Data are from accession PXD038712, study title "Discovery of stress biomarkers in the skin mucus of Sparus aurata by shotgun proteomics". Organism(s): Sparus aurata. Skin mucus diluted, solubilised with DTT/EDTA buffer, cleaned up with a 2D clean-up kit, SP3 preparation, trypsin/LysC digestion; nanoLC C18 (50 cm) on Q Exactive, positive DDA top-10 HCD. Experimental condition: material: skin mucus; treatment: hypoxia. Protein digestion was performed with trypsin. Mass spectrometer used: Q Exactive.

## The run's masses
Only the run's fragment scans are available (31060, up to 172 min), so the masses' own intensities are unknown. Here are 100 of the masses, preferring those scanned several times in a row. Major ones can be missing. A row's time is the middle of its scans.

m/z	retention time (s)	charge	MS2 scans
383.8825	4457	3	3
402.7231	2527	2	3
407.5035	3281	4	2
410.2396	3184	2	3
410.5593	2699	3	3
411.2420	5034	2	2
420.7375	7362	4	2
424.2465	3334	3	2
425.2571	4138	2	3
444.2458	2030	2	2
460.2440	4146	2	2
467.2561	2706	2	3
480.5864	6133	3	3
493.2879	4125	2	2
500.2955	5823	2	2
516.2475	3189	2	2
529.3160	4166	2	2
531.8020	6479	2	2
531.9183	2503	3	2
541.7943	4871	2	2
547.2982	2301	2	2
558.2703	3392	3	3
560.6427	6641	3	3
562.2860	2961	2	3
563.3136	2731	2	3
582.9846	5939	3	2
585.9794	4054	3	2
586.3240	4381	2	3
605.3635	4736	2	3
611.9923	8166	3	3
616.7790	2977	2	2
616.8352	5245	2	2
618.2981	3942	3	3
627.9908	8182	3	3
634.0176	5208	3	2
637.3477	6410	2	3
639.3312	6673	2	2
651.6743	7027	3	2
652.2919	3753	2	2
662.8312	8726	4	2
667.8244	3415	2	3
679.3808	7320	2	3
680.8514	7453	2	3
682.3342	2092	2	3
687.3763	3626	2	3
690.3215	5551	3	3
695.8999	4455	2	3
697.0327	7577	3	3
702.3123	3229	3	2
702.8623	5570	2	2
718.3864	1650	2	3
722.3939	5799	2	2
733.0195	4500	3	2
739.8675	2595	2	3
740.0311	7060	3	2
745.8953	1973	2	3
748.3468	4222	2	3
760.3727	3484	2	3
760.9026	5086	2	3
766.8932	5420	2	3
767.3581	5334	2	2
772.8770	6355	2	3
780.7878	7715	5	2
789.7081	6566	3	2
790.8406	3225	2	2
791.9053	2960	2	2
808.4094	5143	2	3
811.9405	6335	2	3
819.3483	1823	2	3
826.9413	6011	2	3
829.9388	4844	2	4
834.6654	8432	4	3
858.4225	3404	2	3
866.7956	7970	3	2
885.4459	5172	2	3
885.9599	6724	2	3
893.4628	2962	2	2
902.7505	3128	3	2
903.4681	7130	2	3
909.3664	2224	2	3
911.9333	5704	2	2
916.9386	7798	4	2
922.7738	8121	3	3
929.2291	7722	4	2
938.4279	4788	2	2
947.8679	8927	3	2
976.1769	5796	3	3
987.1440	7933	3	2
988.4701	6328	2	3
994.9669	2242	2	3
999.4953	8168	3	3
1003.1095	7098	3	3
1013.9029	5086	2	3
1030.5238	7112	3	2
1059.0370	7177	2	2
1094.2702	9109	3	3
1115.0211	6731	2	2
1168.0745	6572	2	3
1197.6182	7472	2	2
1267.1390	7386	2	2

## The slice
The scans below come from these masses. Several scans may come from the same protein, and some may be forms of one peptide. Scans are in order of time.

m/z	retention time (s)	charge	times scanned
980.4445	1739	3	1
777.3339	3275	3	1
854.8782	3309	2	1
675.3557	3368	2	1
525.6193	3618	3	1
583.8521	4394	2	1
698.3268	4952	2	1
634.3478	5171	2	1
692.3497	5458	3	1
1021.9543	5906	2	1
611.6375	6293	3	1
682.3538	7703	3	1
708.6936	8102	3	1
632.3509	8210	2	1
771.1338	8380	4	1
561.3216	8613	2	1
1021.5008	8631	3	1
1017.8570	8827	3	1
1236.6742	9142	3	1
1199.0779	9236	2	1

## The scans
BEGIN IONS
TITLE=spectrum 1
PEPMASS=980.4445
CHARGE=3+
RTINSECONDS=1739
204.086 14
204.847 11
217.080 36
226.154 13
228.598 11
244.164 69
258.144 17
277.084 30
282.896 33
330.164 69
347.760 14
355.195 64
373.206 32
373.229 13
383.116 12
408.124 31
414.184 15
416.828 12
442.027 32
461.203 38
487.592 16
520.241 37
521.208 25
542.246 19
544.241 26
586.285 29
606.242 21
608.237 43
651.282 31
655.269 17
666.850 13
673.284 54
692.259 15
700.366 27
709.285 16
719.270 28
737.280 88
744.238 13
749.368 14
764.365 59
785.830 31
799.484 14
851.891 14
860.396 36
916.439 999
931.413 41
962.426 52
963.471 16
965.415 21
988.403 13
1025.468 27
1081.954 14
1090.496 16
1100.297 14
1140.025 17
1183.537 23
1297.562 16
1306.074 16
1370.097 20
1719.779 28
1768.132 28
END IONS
Peak annotations: 749.368 y6; 1719.779 y15; 860.396 y15++; 1025.468 y18++; 1140.025 y20++; 1183.537 y21++; 1370.097 y24++; 330.164 b3; 258.144 y2-H2O; 851.891 y15-NH3++; 965.415 b18-NH3++
Peptide: SIEDESTQTTQPETAEAKEDSEKEEK
Estimated probability: 0.90

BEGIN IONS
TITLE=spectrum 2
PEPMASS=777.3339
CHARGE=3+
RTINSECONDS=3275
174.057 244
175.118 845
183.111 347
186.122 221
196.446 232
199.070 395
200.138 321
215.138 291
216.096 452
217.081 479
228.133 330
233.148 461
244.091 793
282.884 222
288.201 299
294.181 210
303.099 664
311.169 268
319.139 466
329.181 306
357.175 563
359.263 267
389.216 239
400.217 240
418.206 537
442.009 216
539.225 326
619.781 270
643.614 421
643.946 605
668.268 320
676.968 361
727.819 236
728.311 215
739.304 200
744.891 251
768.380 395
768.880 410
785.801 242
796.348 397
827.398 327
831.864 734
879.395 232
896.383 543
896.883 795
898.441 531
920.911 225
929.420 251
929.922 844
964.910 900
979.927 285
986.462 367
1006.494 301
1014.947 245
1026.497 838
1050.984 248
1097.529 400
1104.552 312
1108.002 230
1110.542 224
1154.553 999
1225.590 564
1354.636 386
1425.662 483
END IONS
Peak annotations: 175.118 y1; 619.781 y10++; 727.819 y12++; 796.348 y13++; 831.864 y14++; 896.383 y15++; 964.910 y16++; 643.614 y16+++; 174.057 b1; 303.099 b2; 539.225 b4; 668.268 b5; 739.304 b6; 643.946 y16+++ isotope; 896.883 y15++ isotope
Peptide: [Acetyl]-MEVHEAHSETRPTEGC[Carbamidomethyl]FDR
Estimated probability: 0.99
Likely interfering peptide: KAEAGAGAATEFQFR, 2+, precursor 777.39. Ions: 200.138 b2; 329.181 b3; 400.217 b4; 827.398 y6; 898.441 y7; 1026.497 y9; 1097.529 y10; 1154.553 y11; 1225.590 y12; 1354.636 y13; 1425.662 y14

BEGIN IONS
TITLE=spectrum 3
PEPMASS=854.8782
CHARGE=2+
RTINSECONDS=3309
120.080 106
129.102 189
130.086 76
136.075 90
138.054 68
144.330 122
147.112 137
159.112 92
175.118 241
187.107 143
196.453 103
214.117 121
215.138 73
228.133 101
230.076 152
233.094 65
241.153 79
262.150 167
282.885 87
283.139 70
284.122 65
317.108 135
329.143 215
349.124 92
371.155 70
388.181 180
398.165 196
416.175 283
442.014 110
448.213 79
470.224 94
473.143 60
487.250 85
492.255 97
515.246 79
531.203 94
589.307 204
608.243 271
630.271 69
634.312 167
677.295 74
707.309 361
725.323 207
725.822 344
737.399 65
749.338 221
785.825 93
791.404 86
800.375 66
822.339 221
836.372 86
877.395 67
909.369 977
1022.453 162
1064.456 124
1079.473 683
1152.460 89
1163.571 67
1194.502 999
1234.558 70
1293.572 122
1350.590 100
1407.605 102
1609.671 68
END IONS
Peak annotations: 175.118 y1; 448.213 y4; 608.243 y5; 707.309 y6; 822.339 y7; 909.369 y8; 1022.453 y9; 1079.473 y10; 1194.502 y11; 1293.572 y12; 1350.590 y13; 1407.605 y14; 1609.671 y16; 187.107 b2; 416.175 b5; 515.246 b6; 630.271 b7; 800.375 b9; 284.122 b3-H2O; 398.165 b5-H2O; 159.112 a2; 388.181 a5; 487.250 a6; 214.117 internal-GGV; 230.076 internal-DGG; 317.108 internal-SDGG; 329.143 internal-DGGV
Peptide: VSDGGVDGISDVC[Carbamidomethyl]GSER
Estimated probability: 0.99

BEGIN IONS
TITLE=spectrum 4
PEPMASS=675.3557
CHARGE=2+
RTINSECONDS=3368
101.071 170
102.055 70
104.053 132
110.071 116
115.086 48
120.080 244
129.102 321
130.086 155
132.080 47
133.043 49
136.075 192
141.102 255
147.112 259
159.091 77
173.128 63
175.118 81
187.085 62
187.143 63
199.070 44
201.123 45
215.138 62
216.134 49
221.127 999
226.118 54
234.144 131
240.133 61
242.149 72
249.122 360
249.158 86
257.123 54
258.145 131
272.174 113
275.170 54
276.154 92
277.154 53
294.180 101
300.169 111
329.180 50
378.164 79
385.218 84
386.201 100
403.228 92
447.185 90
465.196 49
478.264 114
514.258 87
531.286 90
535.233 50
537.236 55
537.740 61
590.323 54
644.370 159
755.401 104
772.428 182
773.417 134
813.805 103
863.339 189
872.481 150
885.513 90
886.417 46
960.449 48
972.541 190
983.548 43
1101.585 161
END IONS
Peak annotations: 147.112 y1; 275.170 y2; 403.228 y3; 531.286 y4; 644.370 y5; 772.428 y6; 885.513 y7; 972.541 y8; 1101.585 y9; 249.122 b2; 378.164 b3; 465.196 b4; 129.102 y1-H2O; 130.086 y1-NH3; 258.145 y2-NH3; 385.218 y3-H2O; 386.201 y3-NH3; 514.258 y4-NH3; 755.401 y6-NH3; 478.264 y8-NH3++; 447.185 b4-H2O; 221.127 a2; 173.128 internal-SI-CO; 201.123 internal-SI; 242.149 internal-IQ; 257.123 internal-QQ; 329.180 internal-SIQ; 101.071 Imm-Q; 102.055 Imm-E; 120.080 Imm-F
Peptide: TFESIQLQQQK
Estimated probability: 0.99

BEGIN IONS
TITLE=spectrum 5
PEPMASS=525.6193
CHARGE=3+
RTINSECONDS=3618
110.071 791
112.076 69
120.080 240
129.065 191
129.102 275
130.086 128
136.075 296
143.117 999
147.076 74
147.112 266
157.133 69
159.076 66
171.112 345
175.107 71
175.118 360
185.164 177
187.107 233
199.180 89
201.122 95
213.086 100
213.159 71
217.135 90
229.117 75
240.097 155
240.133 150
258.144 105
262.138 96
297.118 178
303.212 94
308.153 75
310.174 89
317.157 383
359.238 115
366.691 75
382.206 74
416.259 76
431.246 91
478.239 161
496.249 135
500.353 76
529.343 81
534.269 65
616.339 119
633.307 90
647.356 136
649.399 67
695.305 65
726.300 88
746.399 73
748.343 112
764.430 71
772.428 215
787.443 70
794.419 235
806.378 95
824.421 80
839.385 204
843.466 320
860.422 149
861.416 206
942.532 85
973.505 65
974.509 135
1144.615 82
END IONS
Peak annotations: 175.118 y1; 359.238 y3; 616.339 y6; 772.428 y8; 843.466 y9; 942.532 y10; 496.249 b5; 633.307 b6; 317.157 b6++; 366.691 b7++; 478.239 b5-H2O; 308.153 b6-H2O++; 240.133 internal-ASV-H2O; 258.144 internal-ASV; 110.071 Imm-H
Peptide: HTASVHVAGVAADALR
Estimated probability: 0.99

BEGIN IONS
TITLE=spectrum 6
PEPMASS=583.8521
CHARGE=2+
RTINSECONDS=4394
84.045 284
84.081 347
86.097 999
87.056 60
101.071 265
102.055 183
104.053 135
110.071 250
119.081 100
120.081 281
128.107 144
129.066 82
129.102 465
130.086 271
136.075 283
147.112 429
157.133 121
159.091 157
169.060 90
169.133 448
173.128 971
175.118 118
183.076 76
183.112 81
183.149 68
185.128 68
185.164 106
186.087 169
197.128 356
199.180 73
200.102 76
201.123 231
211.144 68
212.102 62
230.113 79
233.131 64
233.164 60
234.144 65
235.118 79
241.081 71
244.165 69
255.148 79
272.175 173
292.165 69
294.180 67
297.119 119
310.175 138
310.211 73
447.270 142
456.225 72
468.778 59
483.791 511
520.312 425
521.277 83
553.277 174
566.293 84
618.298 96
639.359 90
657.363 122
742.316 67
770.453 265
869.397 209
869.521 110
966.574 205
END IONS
Peak annotations: 147.112 y1; 310.175 y2; 520.312 y4; 657.363 y5; 770.453 y6; 869.521 y7; 966.574 y8; 483.791 y8++; 201.123 b2; 129.102 y1-H2O; 130.086 y1-NH3; 292.165 y2-H2O; 183.112 b2-H2O; 173.128 a2; 169.133 internal-PV-CO; 183.149 internal-LP-CO; 197.128 internal-PV; 211.144 internal-LP; 235.118 internal-HP; 310.211 internal-LPV; 447.270 internal-PVIH; 84.081 Imm-K-NH3; 86.097 Imm-L/I; 110.071 Imm-H; 136.075 Imm-Y
Peptide: SLPVIHPLYK
Estimated probability: 0.99

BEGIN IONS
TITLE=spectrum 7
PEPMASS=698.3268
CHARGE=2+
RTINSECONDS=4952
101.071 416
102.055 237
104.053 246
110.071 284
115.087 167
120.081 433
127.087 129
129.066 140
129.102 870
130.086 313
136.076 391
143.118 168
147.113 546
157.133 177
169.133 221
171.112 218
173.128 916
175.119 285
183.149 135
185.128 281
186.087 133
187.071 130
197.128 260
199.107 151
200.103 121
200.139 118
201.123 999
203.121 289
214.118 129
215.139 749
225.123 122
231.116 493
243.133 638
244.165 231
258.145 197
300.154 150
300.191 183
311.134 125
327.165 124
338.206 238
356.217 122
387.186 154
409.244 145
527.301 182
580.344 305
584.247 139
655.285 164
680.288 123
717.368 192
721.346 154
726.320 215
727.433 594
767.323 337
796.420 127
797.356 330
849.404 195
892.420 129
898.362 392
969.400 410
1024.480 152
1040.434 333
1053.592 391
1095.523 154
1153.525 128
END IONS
Peak annotations: 147.113 y1; 680.288 y6; 767.323 y7; 898.362 y8; 969.400 y9; 1040.434 y10; 1153.525 y11; 243.133 b2; 356.217 b3; 129.102 y1-H2O; 130.086 y1-NH3; 258.145 y2-H2O; 387.186 y3-H2O; 225.123 b2-H2O; 338.206 b3-H2O; 409.244 b4-H2O; 102.055 a1; 215.139 a2; 104.053 Imm-M
Peptide: ELLAAMSSGMEEK
Estimated probability: 0.99

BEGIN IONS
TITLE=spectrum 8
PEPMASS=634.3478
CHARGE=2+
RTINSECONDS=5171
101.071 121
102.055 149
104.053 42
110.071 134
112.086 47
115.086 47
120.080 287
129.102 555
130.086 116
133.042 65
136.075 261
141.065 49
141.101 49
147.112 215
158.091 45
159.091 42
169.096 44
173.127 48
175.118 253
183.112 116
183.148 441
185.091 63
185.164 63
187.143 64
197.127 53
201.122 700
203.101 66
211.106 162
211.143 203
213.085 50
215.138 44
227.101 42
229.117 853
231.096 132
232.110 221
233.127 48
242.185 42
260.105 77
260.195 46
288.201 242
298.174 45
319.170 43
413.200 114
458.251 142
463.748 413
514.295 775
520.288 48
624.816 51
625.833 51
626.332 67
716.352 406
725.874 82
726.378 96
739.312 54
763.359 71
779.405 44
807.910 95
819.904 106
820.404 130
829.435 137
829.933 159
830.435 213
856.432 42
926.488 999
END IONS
Peak annotations: 175.118 y1; 288.201 y2; 514.295 y4; 716.352 y6; 829.435 y7; 926.488 y8; 463.748 y8++; 520.288 y9++; 229.117 b2; 158.091 y1-NH3; 211.106 b2-H2O; 102.055 a1; 201.122 a2; 625.833 p-NH3++; 183.148 internal-IP-CO; 185.091 internal-DP-CO; 211.143 internal-IP; 213.085 internal-DP; 227.101 internal-PE; 298.174 internal-PIS; 413.200 internal-PISD; 112.086 Imm-R-NH3; 626.332 p-NH3++ isotope
Peptide: EVIPISDPELR
Estimated probability: 0.99

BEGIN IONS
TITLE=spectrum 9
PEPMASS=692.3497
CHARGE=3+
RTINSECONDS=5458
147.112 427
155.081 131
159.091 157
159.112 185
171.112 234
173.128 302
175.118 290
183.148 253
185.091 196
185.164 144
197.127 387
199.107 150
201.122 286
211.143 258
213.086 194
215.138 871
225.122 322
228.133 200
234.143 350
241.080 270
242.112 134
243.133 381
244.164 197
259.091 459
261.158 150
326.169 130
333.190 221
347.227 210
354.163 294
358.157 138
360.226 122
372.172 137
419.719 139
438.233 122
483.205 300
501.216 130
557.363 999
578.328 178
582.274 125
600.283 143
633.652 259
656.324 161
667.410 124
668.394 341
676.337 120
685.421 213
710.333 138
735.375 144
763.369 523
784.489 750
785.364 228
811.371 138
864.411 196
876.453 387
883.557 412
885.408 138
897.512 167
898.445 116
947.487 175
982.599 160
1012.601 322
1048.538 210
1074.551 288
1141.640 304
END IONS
Peak annotations: 147.112 y1; 438.233 y3; 676.337 y5; 763.369 y6; 876.453 y7; 947.487 y8; 1048.538 y9; 199.107 b2; 656.324 b6; 785.364 b7; 898.445 b8; 171.112 a2
Peptide: TPLTQDELETAISTHYQK
Estimated probability: 0.99

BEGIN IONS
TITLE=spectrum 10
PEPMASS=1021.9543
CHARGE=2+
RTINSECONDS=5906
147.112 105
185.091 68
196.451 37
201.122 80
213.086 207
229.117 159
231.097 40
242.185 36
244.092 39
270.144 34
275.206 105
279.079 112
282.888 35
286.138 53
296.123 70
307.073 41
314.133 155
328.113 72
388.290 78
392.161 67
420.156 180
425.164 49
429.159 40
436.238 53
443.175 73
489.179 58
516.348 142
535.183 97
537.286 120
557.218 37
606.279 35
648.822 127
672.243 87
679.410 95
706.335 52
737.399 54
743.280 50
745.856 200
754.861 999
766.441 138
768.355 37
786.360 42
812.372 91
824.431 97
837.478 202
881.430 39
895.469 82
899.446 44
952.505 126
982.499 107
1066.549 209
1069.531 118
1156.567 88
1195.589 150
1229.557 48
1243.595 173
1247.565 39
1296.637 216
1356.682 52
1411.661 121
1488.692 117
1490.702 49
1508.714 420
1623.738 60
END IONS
Peak annotations: -
Peptide: none found
A peptide near this m/z would explain some peaks: LLDGEGGGSISSSSLSSSSLSSSSASTVTSTTK, 3+, precursor 1022.16. Ions: 147.112 y1; 436.238 y4; 537.286 y5; 737.399 y7; 786.360 b9; 824.431 y8; 895.469 y9; 899.446 b10; 982.499 y10; 1069.531 y11; 1156.567 y12; 1243.595 y13; 1356.682 y14

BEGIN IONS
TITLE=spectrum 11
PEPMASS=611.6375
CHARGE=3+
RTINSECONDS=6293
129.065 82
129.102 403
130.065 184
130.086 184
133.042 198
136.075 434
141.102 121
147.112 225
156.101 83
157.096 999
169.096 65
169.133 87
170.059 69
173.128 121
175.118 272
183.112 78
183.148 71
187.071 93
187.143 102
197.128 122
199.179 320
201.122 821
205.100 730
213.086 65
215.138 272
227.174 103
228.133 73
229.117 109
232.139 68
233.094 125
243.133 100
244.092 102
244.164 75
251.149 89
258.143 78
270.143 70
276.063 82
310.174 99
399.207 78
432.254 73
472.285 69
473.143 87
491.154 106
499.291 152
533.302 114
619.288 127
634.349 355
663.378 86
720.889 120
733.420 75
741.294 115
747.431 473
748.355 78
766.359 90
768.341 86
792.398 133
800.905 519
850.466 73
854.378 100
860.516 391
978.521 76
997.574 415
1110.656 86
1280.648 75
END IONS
Peak annotations: 175.118 y1; 232.139 y2; 432.254 y4; 533.302 y5; 634.349 y6; 747.431 y7; 860.516 y8; 997.574 y9; 499.291 y9++; 1110.656 y10; 663.378 y12++; 720.889 y13++; 800.905 y14++; 233.094 b2; 792.398 y14-NH3++; 205.100 a2; 258.143 internal-TVG; 491.154 internal-C[Carbamidomethyl]DNT; 133.042 Imm-C(cam)
Peptide: TMC[Carbamidomethyl]DNTLHLLTTTVGR
Estimated probability: 0.99

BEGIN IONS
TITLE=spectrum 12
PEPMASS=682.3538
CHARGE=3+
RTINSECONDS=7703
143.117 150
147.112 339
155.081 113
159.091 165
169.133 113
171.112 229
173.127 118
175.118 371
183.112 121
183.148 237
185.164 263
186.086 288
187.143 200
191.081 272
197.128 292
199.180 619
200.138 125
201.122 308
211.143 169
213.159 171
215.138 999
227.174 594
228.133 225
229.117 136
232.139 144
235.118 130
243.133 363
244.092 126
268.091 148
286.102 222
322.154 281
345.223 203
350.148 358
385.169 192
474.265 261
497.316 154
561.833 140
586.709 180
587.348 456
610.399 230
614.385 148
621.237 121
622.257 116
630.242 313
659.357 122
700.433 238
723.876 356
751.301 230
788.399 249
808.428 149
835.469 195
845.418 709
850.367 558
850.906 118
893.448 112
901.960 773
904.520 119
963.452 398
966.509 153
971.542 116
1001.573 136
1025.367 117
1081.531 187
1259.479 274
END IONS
Peak annotations: 175.118 y1; 345.223 y3; 474.265 y4; 587.348 y5; 700.433 y6; 904.520 y8; 1001.573 y9; 659.357 y11++; 723.876 y12++; 788.399 y13++; 845.418 y14++; 901.960 y15++; 243.133 b2; 893.448 y15-NH3++; 215.138 a2
Peptide: EILNEERC[Carbamidomethyl]PGFLLEAVR
Estimated probability: 0.99

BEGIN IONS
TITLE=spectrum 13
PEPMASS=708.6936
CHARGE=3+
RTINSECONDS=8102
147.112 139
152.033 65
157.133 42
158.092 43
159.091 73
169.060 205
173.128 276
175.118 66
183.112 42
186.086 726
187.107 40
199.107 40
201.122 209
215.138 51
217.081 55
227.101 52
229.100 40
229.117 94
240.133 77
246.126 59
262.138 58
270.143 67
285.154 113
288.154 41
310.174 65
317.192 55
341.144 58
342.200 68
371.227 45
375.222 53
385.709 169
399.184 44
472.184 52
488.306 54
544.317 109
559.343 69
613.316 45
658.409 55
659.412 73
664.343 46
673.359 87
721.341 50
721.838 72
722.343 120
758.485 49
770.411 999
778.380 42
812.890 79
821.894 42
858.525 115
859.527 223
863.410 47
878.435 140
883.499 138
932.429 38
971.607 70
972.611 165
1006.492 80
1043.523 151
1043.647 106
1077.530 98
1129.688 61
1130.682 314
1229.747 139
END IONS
Peak annotations: 175.118 y1; 317.192 y3; 544.317 y5; 673.359 y6; 770.411 y7; 385.709 y7++; 883.499 y8; 1043.523 y9; 201.122 b2; 288.154 b3; 158.092 y1-NH3; 183.112 b2-H2O; 270.143 b3-H2O; 399.184 b4-H2O; 613.316 b6-H2O; 863.410 b8-H2O; 173.128 a2; 341.144 internal-PEN
Peptide: SLSELTYSSLC[Carbamidomethyl]LPENIAAR
Estimated probability: 0.99

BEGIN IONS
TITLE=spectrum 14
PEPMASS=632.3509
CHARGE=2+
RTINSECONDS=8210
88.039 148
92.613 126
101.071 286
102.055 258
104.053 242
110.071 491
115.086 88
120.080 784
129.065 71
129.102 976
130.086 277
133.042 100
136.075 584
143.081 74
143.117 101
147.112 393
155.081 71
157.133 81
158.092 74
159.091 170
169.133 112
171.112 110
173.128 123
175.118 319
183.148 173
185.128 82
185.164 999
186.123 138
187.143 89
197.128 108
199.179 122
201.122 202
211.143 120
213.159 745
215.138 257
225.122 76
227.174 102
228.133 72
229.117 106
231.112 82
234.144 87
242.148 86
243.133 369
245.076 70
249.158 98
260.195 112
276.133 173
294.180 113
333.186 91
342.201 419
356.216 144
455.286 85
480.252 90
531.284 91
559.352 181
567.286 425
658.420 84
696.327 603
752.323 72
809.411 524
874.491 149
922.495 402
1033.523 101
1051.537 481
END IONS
Peak annotations: 175.118 y1; 333.186 y3; 480.252 y4; 567.286 y5; 696.327 y6; 809.411 y7; 922.495 y8; 1051.537 y9; 213.159 b2; 342.201 b3; 455.286 b4; 158.092 y1-NH3; 1033.523 y9-H2O; 185.164 a2; 199.179 internal-LL-CO; 215.138 internal-LE-CO; 225.122 internal-LE-H2O; 227.174 internal-LL; 243.133 internal-LE; 356.216 internal-LEL; 102.055 Imm-E; 120.080 Imm-F
Peptide: VLELLESFASR
Estimated probability: 0.99

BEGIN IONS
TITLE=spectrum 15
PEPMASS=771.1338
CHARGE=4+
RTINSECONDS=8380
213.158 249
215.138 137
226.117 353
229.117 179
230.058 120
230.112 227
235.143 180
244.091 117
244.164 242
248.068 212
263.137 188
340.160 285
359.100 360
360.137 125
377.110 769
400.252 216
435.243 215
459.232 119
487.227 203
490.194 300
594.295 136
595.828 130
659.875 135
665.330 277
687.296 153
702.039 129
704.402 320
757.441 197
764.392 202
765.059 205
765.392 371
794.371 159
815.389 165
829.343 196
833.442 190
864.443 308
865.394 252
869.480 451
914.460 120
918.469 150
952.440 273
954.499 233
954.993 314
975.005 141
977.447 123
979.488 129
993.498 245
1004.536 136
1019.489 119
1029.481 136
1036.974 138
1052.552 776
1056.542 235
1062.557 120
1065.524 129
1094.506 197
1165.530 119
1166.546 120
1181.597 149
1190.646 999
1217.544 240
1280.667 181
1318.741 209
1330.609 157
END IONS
Peak annotations: 704.402 y7; 833.442 y8; 1190.646 y11; 595.828 y11++; 1318.741 y12; 659.875 y12++; 954.499 y17++; 1052.552 y19++; 702.039 y19+++; 248.068 b2; 377.110 b3; 490.194 b4; 829.343 b7; 230.058 b2-H2O; 359.100 b3-H2O; 244.091 internal-EGG; 340.160 internal-PQN; 360.137 internal-TEE; 487.227 internal-PQNF; 687.296 internal-PVTEEM; 954.993 y17++ isotope
Peptide: C[Carbamidomethyl]SELPQNFPVTEEMVKPFLEGGSSLRK with an M+2 precursor
Estimated probability: 0.65
Next best: C[Carbamidomethyl]SELPQN[Deamidated]FPVTEEMVKPFLEGGSSLRK with an M+1 precursor [0.20]; C[Carbamidomethyl]SELPQ[Deamidated]NFPVTEEMVKPFLEGGSSLRK with an M+1 precursor [0.05]

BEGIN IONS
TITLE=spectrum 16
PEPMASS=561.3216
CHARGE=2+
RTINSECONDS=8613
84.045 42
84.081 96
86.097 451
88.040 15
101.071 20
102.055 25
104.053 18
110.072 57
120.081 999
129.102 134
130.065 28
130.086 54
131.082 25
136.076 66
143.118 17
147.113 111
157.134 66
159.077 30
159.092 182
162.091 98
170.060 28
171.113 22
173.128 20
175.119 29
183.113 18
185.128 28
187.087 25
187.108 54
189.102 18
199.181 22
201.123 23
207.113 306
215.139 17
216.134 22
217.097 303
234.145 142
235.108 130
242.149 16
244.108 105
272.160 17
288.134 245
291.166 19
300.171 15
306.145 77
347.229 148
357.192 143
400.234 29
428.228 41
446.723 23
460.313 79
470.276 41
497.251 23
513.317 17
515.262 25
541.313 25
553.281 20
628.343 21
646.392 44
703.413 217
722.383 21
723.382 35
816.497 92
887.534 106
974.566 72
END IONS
Peak annotations: 147.113 y1; 234.145 y2; 347.229 y3; 460.313 y4; 646.392 y5; 703.413 y6; 816.497 y7; 887.534 y8; 974.566 y9; 235.108 b2; 306.145 b3; 129.102 y1-H2O; 130.086 y1-NH3; 216.134 y2-H2O; 217.097 b2-H2O; 288.134 b3-H2O; 207.113 a2; 131.082 internal-SA-CO; 143.118 internal-LG-CO; 157.134 internal-AL-CO; 159.077 internal-SA; 171.113 internal-LG; 173.128 internal-LS-CO; 183.113 internal-LS-H2O; 185.128 internal-AL; 201.123 internal-LS; 242.149 internal-ALG; 244.108 internal-GW; 272.160 internal-SAL; 300.171 internal-WI; 357.192 internal-LGW; 428.228 internal-ALGW; 470.276 internal-LGWI; 84.081 Imm-K-NH3; 86.097 Imm-L/I; 120.081 Imm-F; 159.092 Imm-W
Peptide: FSALGWILSK
Estimated probability: 0.99

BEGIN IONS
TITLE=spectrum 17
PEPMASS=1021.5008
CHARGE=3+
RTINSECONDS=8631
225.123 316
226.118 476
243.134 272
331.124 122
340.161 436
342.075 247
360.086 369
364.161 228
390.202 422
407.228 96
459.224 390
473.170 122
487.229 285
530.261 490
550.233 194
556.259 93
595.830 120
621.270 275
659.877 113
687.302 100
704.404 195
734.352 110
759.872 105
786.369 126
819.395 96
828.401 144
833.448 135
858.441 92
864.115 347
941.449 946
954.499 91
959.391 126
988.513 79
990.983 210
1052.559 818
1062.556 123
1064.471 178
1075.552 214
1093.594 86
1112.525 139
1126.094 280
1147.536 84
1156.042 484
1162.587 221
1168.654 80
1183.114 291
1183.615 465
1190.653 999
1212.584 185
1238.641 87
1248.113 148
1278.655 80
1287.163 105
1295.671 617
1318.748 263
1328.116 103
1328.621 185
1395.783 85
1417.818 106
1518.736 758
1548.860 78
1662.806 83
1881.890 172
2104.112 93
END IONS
Peak annotations: 704.404 y7; 833.448 y8; 1093.594 y10; 1190.653 y11; 595.830 y11++; 1318.748 y12; 659.877 y12++; 1417.818 y13; 1548.860 y14; 954.499 y17++; 2104.112 y19; 1052.559 y19++; 1126.094 y20++; 1183.114 y21++; 1295.671 y23++; 360.086 b3; 473.170 b4; 959.391 b8; 1238.641 y22-NH3++; 1287.163 y23-NH3++; 342.075 b3-H2O; 331.124 internal-EGGS; 340.161 internal-PQN; 390.202 internal-FLE; 487.229 internal-PQNF; 556.259 internal-PVTEE; 687.302 internal-PVTEEM; 1183.615 y21++ isotope
Peptide: C[Pyro-carbamidomethyl]SELPQNFPVTEEMVKPFLEGGSSLRK
Estimated probability: 0.70
Next best: something unlisted [0.30]

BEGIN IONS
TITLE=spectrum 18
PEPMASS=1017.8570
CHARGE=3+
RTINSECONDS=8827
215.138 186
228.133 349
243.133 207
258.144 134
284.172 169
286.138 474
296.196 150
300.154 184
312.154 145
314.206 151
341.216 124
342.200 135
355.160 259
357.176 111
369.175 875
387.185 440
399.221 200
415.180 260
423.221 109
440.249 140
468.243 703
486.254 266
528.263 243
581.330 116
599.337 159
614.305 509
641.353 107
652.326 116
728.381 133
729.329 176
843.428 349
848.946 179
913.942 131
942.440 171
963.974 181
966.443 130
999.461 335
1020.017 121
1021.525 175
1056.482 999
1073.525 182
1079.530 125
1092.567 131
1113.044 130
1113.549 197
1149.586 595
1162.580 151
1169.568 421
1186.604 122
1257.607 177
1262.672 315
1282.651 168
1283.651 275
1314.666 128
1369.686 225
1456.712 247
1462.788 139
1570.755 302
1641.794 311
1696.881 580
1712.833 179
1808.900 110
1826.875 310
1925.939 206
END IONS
Peak annotations: 284.172 y2; 614.305 y5; 729.329 y6; 942.440 y9; 999.461 y10; 1056.482 y11; 1169.568 y12; 1282.651 y13; 1369.686 y14; 1456.712 y15; 1570.755 y16; 1641.794 y17; 1712.833 y18; 1826.875 y19; 913.942 y19++; 1925.939 y20; 1020.017 y21++; 1113.044 y23++; 1162.580 y24++; 1283.651 y26++; 286.138 b3; 387.185 b4; 486.254 b5; 599.337 b6; 728.381 b7; 369.175 b4-H2O; 468.243 b5-H2O; 581.330 b6-H2O; 258.144 a3; 215.138 internal-IT; 228.133 internal-LGG; 243.133 internal-LE; 296.196 internal-ITV-H2O; 300.154 internal-DAI; 314.206 internal-ITV; 341.216 internal-LLGG; 342.200 internal-VLE; 399.221 internal-VDAI; 415.180 internal-EVDA; 1113.549 y23++ isotope
Peptide: GDITVLEVDAIVNAANSSLLGGGGVDGC[Carbamidomethyl]IHK
Estimated probability: 0.99

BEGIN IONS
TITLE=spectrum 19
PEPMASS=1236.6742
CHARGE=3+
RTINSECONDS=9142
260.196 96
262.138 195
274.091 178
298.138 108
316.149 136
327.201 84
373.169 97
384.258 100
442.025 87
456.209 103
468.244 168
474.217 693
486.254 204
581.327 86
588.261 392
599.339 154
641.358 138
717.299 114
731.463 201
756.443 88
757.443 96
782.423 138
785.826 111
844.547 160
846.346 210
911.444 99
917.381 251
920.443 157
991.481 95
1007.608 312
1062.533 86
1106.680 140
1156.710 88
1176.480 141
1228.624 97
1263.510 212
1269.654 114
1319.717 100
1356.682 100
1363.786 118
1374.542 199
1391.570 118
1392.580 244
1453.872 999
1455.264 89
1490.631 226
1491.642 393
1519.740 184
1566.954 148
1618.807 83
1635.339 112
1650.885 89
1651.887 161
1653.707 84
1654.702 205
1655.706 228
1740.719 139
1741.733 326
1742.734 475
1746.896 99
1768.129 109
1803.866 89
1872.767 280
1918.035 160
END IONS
Peak annotations: 260.196 y2; 731.463 y7; 844.547 y8; 1007.608 y9; 1106.680 y10; 1363.786 y12; 1650.885 y15; 1918.035 y18; 1651.887 y15 isotope
Peptide: LLRLGGGMPGLGQGPPTDAPAVDTAEQVYISSLALLK with an M+2 precursor
Estimated probability: 0.60
Next best: something unlisted [0.40]

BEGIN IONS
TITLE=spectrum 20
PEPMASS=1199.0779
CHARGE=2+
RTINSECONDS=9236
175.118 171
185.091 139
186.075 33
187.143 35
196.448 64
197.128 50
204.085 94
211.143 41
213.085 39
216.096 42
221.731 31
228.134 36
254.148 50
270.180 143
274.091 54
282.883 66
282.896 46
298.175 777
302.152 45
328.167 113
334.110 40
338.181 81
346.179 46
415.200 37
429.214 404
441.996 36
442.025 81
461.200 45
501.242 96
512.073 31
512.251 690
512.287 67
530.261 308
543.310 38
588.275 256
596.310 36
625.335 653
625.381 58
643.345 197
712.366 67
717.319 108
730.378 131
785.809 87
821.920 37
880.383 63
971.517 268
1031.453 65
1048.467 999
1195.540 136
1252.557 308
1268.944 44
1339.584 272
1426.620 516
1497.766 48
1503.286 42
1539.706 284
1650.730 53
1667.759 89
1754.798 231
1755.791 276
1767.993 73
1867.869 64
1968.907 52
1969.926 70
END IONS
Peak annotations: 175.118 y1; 338.181 y2; 501.242 y3; 588.275 y4; 717.319 y5; 880.383 y6; 1048.467 y8; 1195.540 y9; 1252.557 y10; 1339.584 y11; 1426.620 y12; 1539.706 y13; 1667.759 y14; 1754.798 y15; 1867.869 y16; 1968.907 y17; 185.091 b2; 298.175 b3; 429.214 b4; 530.261 b5; 643.345 b6; 730.378 b7; 971.517 b9; 1650.730 y14-NH3; 512.251 b5-H2O; 625.335 b6-H2O; 712.366 b7-H2O; 270.180 a3; 216.096 internal-SQ; 328.167 internal-LMT-H2O; 346.179 internal-LMT; 461.200 internal-PAYE; 1755.791 y15 isotope; 1969.926 y17 isotope
Peptide: [Acetyl]-AALMTLSQLSSGFPAYESYYR
Estimated probability: 0.99

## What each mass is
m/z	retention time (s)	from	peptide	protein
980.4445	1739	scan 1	SIEDESTQTTQPETAEAKEDSEKEEK	OPTN
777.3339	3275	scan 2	[Acetyl]-MEVHEAHSETRPTEGC[Carbamidomethyl]FDR	rilp
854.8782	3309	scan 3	VSDGGVDGISDVC[Carbamidomethyl]GSER	OPTN
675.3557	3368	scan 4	TFESIQLQQQK	rilp
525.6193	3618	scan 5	HTASVHVAGVAADALR	mroh1
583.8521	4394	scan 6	SLPVIHPLYK	Uncharacterized protein (A0A671WVG5)
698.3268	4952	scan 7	ELLAAMSSGMEEK	mroh1
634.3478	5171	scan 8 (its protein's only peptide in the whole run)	EVIPISDPELR	PPP4R3A (rests on one peptide)
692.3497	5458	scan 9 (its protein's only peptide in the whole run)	TPLTQDELETAISTHYQK	THAP12 (rests on one peptide)
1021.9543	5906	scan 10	unknown	-
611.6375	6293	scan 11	TMC[Carbamidomethyl]DNTLHLLTTTVGR	mroh1
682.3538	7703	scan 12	EILNEERC[Carbamidomethyl]PGFLLEAVR	rilp
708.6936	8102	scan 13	SLSELTYSSLC[Carbamidomethyl]LPENIAAR	Uncharacterized protein (A0A671WVG5)
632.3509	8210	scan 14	VLELLESFASR	rilp
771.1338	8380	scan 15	C[Carbamidomethyl]SELPQNFPVTEEMVKPFLEGGSSLRK with an M+2 precursor (uncertain)	Uncharacterized protein (A0A671WVG5)
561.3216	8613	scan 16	FSALGWILSK	Uncharacterized protein (A0A671WVG5)
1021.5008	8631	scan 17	C[Pyro-carbamidomethyl]SELPQNFPVTEEMVKPFLEGGSSLRK (uncertain)	Uncharacterized protein (A0A671WVG5), if the peptide is right
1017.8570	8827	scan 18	GDITVLEVDAIVNAANSSLLGGGGVDGC[Carbamidomethyl]IHK	macrod2
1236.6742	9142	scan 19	LLRLGGGMPGLGQGPPTDAPAVDTAEQVYISSLALLK with an M+2 precursor (uncertain)	PSMD14, if the peptide is right
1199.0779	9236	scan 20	[Acetyl]-AALMTLSQLSSGFPAYESYYR	Epidermal growth factor receptor substrate 15-like 1 (A0A671YVW7)

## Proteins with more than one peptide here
- Scans 1 and 3: 2 peptides of Optineurin (OPTN, A0A671XLP5). These scans cover residues 163-179 and 235-260 of its 544 residues.
- Scans 2, 4, 12 and 14: 4 peptides of RILP-like protein 2 (rilp, A0A671XL02). These scans cover residues 1-19, 62-72, 86-96 and 315-331 of its 430 residues.
- Scans 5, 7 and 11: 3 peptides of Maestro heat-like repeat family member 1 (mroh1, A0A671WT89). These scans cover residues 464-479, 1256-1271 and 1404-1416 of its 1636 residues.
- Scans 6, 13, 15 and 16: 4 peptides of Uncharacterized protein (LOC115573999, A0A671WVG5). These scans cover residues 276-302, 412-421, 465-483 and 622-631 of its 695 residues. Scan 17 may belong here too.